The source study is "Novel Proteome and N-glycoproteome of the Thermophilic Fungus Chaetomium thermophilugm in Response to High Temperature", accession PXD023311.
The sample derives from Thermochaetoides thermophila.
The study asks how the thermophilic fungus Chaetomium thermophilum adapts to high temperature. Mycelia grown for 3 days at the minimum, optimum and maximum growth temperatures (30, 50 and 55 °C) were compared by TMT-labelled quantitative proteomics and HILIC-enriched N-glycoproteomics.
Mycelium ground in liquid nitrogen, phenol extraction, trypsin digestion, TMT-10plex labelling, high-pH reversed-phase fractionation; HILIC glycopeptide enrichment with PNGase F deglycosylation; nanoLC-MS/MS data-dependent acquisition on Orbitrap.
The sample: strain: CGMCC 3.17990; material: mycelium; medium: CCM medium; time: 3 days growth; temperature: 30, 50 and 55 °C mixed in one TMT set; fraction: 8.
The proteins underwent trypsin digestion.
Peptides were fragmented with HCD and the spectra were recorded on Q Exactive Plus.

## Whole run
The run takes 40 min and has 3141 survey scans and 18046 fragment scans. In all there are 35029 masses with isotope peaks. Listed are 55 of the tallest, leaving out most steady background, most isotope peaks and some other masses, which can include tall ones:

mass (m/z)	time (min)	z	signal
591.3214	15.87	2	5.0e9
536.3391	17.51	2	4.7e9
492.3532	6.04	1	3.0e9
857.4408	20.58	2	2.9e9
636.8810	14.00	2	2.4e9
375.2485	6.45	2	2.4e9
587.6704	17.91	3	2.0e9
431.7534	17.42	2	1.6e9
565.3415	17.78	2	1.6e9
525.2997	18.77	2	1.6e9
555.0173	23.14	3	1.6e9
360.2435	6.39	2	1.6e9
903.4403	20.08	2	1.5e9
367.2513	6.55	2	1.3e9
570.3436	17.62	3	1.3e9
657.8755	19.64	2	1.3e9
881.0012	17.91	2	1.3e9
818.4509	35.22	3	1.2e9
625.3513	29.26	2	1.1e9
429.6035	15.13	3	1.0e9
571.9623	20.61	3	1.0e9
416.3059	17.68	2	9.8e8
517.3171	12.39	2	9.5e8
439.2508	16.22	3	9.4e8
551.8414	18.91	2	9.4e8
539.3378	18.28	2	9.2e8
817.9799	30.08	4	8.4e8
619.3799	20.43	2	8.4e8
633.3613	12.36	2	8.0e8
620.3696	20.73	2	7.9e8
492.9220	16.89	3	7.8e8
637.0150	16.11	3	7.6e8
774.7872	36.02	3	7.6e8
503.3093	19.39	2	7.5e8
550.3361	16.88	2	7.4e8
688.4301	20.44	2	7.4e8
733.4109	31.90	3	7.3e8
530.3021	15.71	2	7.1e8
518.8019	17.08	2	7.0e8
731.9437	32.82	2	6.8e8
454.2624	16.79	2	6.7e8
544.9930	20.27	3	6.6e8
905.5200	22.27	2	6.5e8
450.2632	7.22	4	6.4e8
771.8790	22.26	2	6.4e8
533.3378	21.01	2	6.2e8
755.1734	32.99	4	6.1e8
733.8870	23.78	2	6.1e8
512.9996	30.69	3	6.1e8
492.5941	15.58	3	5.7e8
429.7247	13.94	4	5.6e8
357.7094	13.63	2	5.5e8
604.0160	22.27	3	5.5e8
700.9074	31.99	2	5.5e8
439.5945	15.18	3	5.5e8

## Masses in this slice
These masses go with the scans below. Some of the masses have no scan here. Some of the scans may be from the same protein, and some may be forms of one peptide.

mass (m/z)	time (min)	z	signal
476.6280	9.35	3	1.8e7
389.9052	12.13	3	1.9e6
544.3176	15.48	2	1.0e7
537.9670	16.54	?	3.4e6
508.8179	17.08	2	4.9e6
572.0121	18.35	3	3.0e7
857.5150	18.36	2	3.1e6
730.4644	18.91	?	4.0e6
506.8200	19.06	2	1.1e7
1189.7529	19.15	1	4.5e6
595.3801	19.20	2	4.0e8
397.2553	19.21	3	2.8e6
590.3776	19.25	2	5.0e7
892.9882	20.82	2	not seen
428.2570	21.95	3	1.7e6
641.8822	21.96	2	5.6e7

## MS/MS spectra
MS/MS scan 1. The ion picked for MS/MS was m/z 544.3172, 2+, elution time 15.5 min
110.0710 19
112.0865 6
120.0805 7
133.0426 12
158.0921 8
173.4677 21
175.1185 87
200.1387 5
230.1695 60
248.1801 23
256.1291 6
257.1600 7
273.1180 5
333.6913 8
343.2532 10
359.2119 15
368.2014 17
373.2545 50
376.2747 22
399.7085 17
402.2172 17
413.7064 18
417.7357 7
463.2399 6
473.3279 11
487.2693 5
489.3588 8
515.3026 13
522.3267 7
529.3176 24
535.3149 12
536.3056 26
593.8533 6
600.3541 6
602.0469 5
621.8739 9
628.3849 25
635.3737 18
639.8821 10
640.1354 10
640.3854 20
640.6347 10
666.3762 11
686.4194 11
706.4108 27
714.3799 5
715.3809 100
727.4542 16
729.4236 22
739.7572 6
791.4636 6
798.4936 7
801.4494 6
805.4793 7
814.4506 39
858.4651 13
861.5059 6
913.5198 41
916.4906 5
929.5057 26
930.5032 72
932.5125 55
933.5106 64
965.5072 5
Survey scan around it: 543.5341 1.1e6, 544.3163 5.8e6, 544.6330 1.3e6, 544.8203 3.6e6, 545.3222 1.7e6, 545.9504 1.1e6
Annotated peaks:
m/z 112.0865: imm. R-NH3
m/z 158.0921: y1-NH3
m/z 175.1185: y1
m/z 230.1695: tag ion
m/z 273.1180: y2-NH3
m/z 402.2172: b2
m/z 515.3026: b3
m/z 535.3149: parent-H2O^2+
m/z 628.3849: b4
m/z 686.4194: y6
m/z 727.4542: b5
m/z 798.4936: b6
m/z 801.4494: y7
m/z 913.5198: b7
Rank 1: (tmt)-GDIIVADR
ID confidence: very likely
Protein: serine C-palmitoyltransferase (CTHT_0017610, G0S2L1, Chaetomium thermophilum)

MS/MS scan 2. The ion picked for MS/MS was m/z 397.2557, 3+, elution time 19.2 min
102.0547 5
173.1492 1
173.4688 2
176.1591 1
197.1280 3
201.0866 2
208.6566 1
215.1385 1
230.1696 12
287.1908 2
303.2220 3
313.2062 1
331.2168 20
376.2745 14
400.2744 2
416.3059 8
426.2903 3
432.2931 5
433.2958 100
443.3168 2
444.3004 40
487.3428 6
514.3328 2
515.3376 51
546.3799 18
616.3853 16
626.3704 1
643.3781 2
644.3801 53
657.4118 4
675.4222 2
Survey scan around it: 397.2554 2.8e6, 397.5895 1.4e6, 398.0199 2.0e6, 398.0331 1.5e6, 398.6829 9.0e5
Annotated peaks:
m/z 102.0547: imm. E
m/z 201.0866: int. AE
m/z 230.1696: tag ion
m/z 303.2220: a1
m/z 331.2168: b1
m/z 376.2745: y1
m/z 416.3059: a2
m/z 426.2903: b2-H2O
m/z 433.2958: y2
m/z 444.3004: b2
m/z 487.3428: a3
m/z 515.3376: b3
m/z 546.3799: y3
m/z 616.3853: a4
m/z 626.3704: b4-H2O
m/z 644.3801: b4
m/z 657.4118: y4-H2O
m/z 675.4222: y4
Rank 1: (tmt)-TIAELGK(tmt)
ID confidence: near certain
Protein: dihydrolipoyllysine-residue succinyltransferase (CTHT_0048180, G0SAX9, Chaetomium thermophilum)

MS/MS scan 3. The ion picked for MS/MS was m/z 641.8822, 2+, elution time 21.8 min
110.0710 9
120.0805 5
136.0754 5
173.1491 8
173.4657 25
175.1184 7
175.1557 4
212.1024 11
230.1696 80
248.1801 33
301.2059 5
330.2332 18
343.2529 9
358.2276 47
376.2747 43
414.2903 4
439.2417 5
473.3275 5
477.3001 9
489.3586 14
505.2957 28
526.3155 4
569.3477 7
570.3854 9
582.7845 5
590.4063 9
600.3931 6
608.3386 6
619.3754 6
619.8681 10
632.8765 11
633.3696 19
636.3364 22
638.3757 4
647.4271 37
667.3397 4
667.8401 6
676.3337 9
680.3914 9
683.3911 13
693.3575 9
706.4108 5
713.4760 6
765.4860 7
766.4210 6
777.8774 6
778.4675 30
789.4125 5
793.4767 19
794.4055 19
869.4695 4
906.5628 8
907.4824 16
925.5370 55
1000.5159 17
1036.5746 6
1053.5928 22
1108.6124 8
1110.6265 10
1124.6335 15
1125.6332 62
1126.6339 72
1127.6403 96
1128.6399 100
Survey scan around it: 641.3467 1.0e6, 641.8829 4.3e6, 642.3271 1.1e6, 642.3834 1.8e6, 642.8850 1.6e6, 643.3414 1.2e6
Annotated peaks:
m/z 120.0805: imm. F
m/z 230.1696: tag ion
m/z 330.2332: a1
m/z 358.2276: b1
m/z 376.2747: y1
m/z 477.3001: a2
m/z 489.3586: y2
m/z 505.2957: b2
m/z 590.4063: y3
m/z 608.3386: a3
m/z 632.8765: parent-H2O^2+
m/z 633.3696: parent-NH3^2+
m/z 636.3364: b3
m/z 647.4271: y4
m/z 676.3337: b4-NH3
m/z 693.3575: b4
m/z 778.4675: y5
m/z 794.4055: b5
m/z 907.4824: b6
m/z 925.5370: y6
Rank 1: (tmt)-QFMGTLK(tmt)
ID confidence: near certain
Protein: Large ribosomal subunit protein uL3 (CTHT_0004490, G0RXW1, Chaetomium thermophilum)

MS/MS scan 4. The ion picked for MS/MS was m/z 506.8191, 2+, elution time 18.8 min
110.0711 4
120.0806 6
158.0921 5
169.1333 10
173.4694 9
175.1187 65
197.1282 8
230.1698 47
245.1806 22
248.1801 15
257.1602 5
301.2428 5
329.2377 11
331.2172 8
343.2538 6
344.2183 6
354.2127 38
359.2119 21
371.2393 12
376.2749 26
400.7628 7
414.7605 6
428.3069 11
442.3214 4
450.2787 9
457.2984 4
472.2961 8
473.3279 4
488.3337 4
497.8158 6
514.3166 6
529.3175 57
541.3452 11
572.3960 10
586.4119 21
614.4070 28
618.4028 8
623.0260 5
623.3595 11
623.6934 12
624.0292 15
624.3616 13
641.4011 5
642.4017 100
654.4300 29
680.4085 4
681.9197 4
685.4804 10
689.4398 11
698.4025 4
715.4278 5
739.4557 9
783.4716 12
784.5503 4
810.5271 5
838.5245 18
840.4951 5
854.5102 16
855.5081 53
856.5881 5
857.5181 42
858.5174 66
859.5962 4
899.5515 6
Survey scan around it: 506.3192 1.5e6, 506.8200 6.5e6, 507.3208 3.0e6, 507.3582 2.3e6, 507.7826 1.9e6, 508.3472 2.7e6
Annotated peaks:
m/z 158.0921: y1-NH3
m/z 175.1187: y1
m/z 230.1698: tag ion
m/z 257.1602: y2-NH3
m/z 331.2172: a1
m/z 354.2127: y3-NH3
m/z 359.2119: b1
m/z 371.2393: y3
m/z 472.2961: b2
m/z 497.8158: parent-H2O^2+
m/z 529.3175: b3
m/z 541.3452: y5
m/z 614.4070: a4
m/z 642.4017: b4
m/z 654.4300: y6
m/z 739.4557: b5
m/z 810.5271: a6
m/z 838.5245: b6
Rank 1: (tmt)-ELGIPVR
ID confidence: near certain
Protein: Diphthine methyl ester synthase (CTHT_0035270, G0S6Q9, Chaetomium thermophilum)

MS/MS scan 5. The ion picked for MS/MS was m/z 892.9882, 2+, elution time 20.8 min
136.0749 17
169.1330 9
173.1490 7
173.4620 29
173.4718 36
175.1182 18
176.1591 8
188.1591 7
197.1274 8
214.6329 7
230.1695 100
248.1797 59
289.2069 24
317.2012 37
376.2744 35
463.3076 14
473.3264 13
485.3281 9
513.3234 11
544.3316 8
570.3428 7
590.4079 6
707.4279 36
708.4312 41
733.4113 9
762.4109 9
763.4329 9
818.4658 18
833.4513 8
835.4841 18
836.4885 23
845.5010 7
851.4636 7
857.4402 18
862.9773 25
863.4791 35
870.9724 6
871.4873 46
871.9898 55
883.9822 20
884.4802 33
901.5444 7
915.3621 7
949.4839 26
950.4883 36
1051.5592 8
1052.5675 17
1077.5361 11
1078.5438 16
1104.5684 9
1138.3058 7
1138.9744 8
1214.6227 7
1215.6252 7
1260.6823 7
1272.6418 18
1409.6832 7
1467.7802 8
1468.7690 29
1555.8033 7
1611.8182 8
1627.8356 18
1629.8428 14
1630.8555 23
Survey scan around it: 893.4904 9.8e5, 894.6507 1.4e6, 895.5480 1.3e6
Annotated peaks:
m/z 136.0749: imm. Y
m/z 230.1695: tag ion
m/z 289.2069: a1
m/z 317.2012: b1
m/z 376.2744: y1
m/z 463.3076: y2
m/z 485.3281: a3
m/z 513.3234: b3
m/z 570.3428: b4
m/z 707.4279: y4
m/z 708.4312: y4 13C
m/z 733.4113: b5
m/z 818.4658: y5-NH3
m/z 835.4841: y5
m/z 836.4885: y5 13C
m/z 949.4839: b7
m/z 950.4883: b7 13C
m/z 1051.5592: y7
m/z 1052.5675: y7 13C
m/z 1077.5361: b8
m/z 1078.5438: b8 13C
m/z 1214.6227: y8
m/z 1215.6252: y8 13C
m/z 1467.7802: y11
Rank 1: (tmt)-SPVGYTDQPFSK(tmt) picked at isotope +1
ID confidence: near certain
Protein: NADH:flavin oxidoreductase/NADH oxidase N-terminal domain-containing protein (CTHT_0036370, G0S7C6, Chaetomium thermophilum)

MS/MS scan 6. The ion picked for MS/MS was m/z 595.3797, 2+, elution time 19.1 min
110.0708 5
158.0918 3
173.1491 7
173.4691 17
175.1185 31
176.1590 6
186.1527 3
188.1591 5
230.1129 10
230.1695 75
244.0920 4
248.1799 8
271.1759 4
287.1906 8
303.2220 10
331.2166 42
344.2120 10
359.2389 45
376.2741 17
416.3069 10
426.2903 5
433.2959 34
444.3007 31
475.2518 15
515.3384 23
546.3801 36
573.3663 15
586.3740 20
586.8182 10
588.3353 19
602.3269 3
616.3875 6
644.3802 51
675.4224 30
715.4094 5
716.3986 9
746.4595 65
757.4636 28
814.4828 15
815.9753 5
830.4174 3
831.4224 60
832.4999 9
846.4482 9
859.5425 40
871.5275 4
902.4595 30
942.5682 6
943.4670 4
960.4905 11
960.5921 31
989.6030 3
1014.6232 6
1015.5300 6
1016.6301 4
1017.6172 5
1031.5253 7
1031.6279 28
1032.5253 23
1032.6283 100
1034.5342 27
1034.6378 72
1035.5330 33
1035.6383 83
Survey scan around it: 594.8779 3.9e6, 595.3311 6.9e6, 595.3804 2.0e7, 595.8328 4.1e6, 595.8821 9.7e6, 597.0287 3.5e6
Same neutral mass as scan 2, in a different charge state and at about the same time. Shared peaks include scan 2's b1, b2, b3, b4, y1, y2, y3 and y4.
Annotated peaks:
m/z 230.1695: tag ion
m/z 303.2220: a1
m/z 331.2166: b1
m/z 376.2741: y1
m/z 416.3069: a2
m/z 426.2903: b2-H2O
m/z 433.2959: y2
m/z 444.3007: b2
m/z 515.3384: b3
m/z 546.3801: y3
m/z 586.3740: parent-H2O^2+
m/z 616.3875: a4
m/z 644.3802: b4
m/z 675.4224: y4
m/z 746.4595: y5
m/z 757.4636: b5
m/z 814.4828: b6
m/z 859.5425: y6
Rank 1: (tmt)-TIAELGK(tmt)
ID confidence: near certain
Protein: dihydrolipoyllysine-residue succinyltransferase (CTHT_0048180, G0SAX9, Chaetomium thermophilum)

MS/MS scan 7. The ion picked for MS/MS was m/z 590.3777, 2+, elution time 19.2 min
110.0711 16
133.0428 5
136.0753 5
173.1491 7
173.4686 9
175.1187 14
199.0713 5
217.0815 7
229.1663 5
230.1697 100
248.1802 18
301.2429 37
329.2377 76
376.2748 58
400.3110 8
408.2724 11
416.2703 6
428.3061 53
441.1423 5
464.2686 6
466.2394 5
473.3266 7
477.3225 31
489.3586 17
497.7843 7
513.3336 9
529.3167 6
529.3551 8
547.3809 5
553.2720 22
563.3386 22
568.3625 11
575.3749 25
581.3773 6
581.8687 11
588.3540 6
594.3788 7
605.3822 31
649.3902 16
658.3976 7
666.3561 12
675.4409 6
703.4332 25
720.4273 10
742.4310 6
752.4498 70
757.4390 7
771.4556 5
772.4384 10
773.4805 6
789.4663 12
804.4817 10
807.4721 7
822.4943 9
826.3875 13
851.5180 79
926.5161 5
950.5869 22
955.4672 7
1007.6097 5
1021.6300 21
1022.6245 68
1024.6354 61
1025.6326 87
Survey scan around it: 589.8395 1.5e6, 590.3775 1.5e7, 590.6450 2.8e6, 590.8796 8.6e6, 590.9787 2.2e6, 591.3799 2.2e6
Annotated peaks: no assignments
Rank 1: unassigned

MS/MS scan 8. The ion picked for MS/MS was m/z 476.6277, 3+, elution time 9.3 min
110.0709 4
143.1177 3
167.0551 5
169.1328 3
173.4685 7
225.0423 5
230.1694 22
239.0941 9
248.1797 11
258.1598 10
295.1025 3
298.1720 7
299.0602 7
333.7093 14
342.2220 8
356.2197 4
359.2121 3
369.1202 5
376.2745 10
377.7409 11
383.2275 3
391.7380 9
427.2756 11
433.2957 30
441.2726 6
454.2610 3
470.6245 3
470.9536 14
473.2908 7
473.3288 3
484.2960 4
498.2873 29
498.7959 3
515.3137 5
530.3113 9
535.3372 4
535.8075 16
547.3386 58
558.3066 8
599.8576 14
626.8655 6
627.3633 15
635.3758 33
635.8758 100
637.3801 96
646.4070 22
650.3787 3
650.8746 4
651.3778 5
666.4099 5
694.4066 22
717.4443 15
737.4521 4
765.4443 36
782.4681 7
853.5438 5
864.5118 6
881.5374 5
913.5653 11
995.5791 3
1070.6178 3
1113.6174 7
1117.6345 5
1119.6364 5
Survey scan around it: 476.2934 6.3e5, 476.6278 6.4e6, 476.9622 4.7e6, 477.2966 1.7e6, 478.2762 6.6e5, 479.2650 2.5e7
Annotated peaks:
m/z 230.1694: tag ion
m/z 258.1598: b2^2+
m/z 298.1720: b3-NH3^2+
m/z 356.2197: b4^2+
m/z 359.2121: b1
m/z 376.2745: y1
m/z 383.2275: b5-NH3^2+
m/z 391.7380: b5^2+
m/z 433.2957: y2
m/z 441.2726: b6^2+
m/z 470.6245: parent-H2O^3+
m/z 470.9536: parent-NH3^3+
m/z 515.3137: b2
m/z 530.3113: y3-NH3
m/z 535.3372: y8^2+
m/z 547.3386: y3
m/z 646.4070: y4
m/z 694.4066: b4-NH3
m/z 717.4443: y5
m/z 765.4443: b5-NH3
m/z 782.4681: b5
m/z 853.5438: a6
m/z 864.5118: b6-NH3
m/z 881.5374: b6
m/z 913.5653: y7
m/z 995.5791: b7
Rank 1: (tmt)-ERPVAVNGK(tmt)
ID confidence: near certain
Protein: dihydrolipoyllysine-residue succinyltransferase (CTHT_0048180, G0SAX9, Chaetomium thermophilum)

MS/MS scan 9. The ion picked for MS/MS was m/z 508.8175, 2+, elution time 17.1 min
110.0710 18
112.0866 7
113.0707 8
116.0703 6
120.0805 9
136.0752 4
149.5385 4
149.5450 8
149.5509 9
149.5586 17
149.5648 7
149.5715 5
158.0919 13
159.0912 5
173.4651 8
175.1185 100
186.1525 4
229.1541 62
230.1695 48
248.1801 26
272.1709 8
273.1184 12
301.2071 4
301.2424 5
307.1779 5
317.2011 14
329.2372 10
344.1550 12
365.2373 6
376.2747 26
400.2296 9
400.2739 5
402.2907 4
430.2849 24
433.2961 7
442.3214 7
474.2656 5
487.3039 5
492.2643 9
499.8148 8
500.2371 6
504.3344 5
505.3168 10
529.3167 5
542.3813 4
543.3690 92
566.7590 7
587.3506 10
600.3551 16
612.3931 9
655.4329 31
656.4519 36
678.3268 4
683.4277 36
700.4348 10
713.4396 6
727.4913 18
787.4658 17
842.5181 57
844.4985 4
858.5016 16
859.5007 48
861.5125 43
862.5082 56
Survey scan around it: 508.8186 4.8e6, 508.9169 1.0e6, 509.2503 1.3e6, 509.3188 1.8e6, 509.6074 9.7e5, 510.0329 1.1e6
Annotated peaks:
m/z 112.0866: imm. R-NH3
m/z 158.0919: y1-NH3
m/z 175.1185: y1
m/z 230.1695: tag ion
m/z 273.1184: y2-NH3
m/z 317.2011: b1
m/z 344.1550: y3-NH3
m/z 402.2907: a2
m/z 430.2849: b2
m/z 474.2656: y4
m/z 499.8148: parent-H2O^2+
m/z 543.3690: b3
m/z 587.3506: y5
m/z 656.4519: b4
m/z 700.4348: y6
m/z 727.4913: b5
m/z 842.5181: b6
Rank 1: (tmt)-SIIIADR
ID confidence: near certain
Protein: Diphthine methyl ester synthase (CTHT_0035270, G0S6Q9, Chaetomium thermophilum)

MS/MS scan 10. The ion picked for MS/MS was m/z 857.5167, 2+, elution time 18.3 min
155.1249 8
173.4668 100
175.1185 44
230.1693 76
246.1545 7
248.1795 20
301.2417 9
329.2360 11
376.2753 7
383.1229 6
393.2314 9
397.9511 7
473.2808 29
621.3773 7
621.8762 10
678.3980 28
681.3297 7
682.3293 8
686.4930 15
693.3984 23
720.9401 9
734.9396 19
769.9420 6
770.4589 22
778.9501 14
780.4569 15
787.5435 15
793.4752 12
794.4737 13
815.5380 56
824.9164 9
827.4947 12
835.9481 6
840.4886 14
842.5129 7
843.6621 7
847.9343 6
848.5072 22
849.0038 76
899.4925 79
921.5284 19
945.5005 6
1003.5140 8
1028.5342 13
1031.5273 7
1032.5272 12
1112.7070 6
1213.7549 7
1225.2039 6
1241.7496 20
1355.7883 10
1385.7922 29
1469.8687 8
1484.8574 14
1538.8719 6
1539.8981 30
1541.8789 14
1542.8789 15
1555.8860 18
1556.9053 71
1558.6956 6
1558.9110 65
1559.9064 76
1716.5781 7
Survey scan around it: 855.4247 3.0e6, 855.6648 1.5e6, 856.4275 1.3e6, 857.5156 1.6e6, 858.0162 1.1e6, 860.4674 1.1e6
Annotated peaks:
m/z 175.1185: y1
m/z 230.1693: tag ion
m/z 246.1545: y2
m/z 301.2417: a1
m/z 329.2360: b1
m/z 473.2808: y4
m/z 621.3773: b7^2+
m/z 621.8762: b7^2+ 13C
m/z 678.3980: b8^2+
m/z 686.4930: b2
m/z 693.3984: y10^2+
m/z 734.9396: b9^2+
m/z 770.4589: b10^2+
m/z 787.5435: a3
m/z 815.5380: b3
m/z 848.5072: parent-H2O^2+
m/z 849.0038: parent-NH3^2+
m/z 899.4925: y8
m/z 1028.5342: y9
m/z 1112.7070: b6
m/z 1213.7549: a7
m/z 1241.7496: b7
m/z 1355.7883: b8
m/z 1385.7922: y10
m/z 1539.8981: b10
Rank 1: (tmt)-VK(tmt)EPSLENLAR
ID confidence: near certain
Protein: Diphthine methyl ester synthase (CTHT_0035270, G0S6Q9, Chaetomium thermophilum)

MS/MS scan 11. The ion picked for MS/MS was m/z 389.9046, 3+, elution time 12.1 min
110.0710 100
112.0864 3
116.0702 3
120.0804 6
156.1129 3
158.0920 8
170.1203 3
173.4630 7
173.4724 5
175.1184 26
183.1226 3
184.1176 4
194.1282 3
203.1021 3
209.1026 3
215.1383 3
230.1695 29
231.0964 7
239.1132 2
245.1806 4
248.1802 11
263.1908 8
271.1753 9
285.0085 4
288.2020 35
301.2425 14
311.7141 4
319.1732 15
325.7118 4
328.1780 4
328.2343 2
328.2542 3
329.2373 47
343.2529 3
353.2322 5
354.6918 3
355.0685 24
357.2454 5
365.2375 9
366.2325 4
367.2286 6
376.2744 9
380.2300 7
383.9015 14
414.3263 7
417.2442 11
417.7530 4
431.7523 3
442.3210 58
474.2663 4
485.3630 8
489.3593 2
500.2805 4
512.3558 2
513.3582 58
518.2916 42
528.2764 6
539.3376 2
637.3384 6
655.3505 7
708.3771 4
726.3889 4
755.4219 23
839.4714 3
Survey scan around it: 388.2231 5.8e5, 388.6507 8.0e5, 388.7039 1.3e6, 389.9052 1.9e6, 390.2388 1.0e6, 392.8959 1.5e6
Annotated peaks:
m/z 110.0710: imm. H
m/z 112.0864: imm. R-NH3
m/z 158.0920: y1-NH3
m/z 175.1184: y1
m/z 203.1021: int. TQ(deam)-CO
m/z 209.1026: int. AH
m/z 230.1695: tag ion
m/z 231.0964: int. TQ(deam)
m/z 239.1132: int. HT
m/z 271.1753: y2-NH3
m/z 288.2020: y2
m/z 301.2425: a1
m/z 319.1732: y5-H2O^2+
m/z 325.7118: b4^2+
m/z 328.1780: y5^2+
m/z 329.2373: b1
m/z 354.6918: y6-H2O^2+
m/z 367.2286: b5-H2O^2+
m/z 383.9015: parent-H2O^3+
m/z 414.3263: a2
m/z 417.2442: y3
m/z 431.7523: b6-H2O^2+
m/z 442.3210: b2
m/z 485.3630: a3
m/z 500.2805: y4-H2O
m/z 513.3582: b3
m/z 518.2916: y4
m/z 637.3384: y5-H2O
m/z 655.3505: y5
m/z 708.3771: y6-H2O
m/z 726.3889: y6
m/z 839.4714: y7
Rank 1: (tmt)-VLAHTQ(deam)IR
ID confidence: near certain
Protein: Large ribosomal subunit protein uL3 (CTHT_0004490, G0RXW1, Chaetomium thermophilum)

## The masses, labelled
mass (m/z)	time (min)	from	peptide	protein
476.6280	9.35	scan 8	(tmt)-ERPVAVNGK(tmt)	dihydrolipoyllysine-residue succinyltransferase (G0SAX9)
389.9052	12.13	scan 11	(tmt)-VLAHTQ(deam)IR	Large ribosomal subunit protein uL3 (G0RXW1)
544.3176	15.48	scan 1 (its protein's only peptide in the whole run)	(tmt)-GDIIVADR	serine C-palmitoyltransferase (G0S2L1) (rests on one peptide)
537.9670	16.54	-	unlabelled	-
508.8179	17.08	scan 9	(tmt)-SIIIADR	Diphthine methyl ester synthase (G0S6Q9)
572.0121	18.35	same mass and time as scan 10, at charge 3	(tmt)-VK(tmt)EPSLENLAR	Diphthine methyl ester synthase (G0S6Q9)
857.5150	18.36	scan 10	(tmt)-VK(tmt)EPSLENLAR	Diphthine methyl ester synthase (G0S6Q9)
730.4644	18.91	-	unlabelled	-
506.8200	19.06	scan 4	(tmt)-ELGIPVR	Diphthine methyl ester synthase (G0S6Q9)
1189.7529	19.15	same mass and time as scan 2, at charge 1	(tmt)-TIAELGK(tmt)	dihydrolipoyllysine-residue succinyltransferase (G0SAX9)
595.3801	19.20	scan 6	(tmt)-TIAELGK(tmt)	dihydrolipoyllysine-residue succinyltransferase (G0SAX9)
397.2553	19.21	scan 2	(tmt)-TIAELGK(tmt)	dihydrolipoyllysine-residue succinyltransferase (G0SAX9)
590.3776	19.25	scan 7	unlabelled	-
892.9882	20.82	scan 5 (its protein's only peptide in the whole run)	(tmt)-SPVGYTDQPFSK(tmt) picked at isotope +1	NADH:flavin oxidoreductase/NADH oxidase N-terminal domain-containing protein (G0S7C6) (rests on one peptide)
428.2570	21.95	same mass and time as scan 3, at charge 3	(tmt)-QFMGTLK(tmt)	Large ribosomal subunit protein uL3 (G0RXW1)
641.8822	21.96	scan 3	(tmt)-QFMGTLK(tmt)	Large ribosomal subunit protein uL3 (G0RXW1)

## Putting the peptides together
- Scans 2, 6 and 8: 2 peptides of dihydrolipoyllysine-residue succinyltransferase (CTHT_0048180, G0SAX9, Chaetomium thermophilum). These scans cover residues 315-321 and 370-378 of its 420 residues.
- Scans 3 and 11: 2 peptides of Large ribosomal subunit protein uL3 (CTHT_0004490, G0RXW1, Chaetomium thermophilum). These scans cover residues 161-168 and 379-385 of its 392 residues.
- Scans 4, 9 and 10: 3 peptides of Diphthine methyl ester synthase (CTHT_0035270, G0S6Q9, Chaetomium thermophilum). These scans cover residues 52-58, 100-106 and 167-177 of its 287 residues.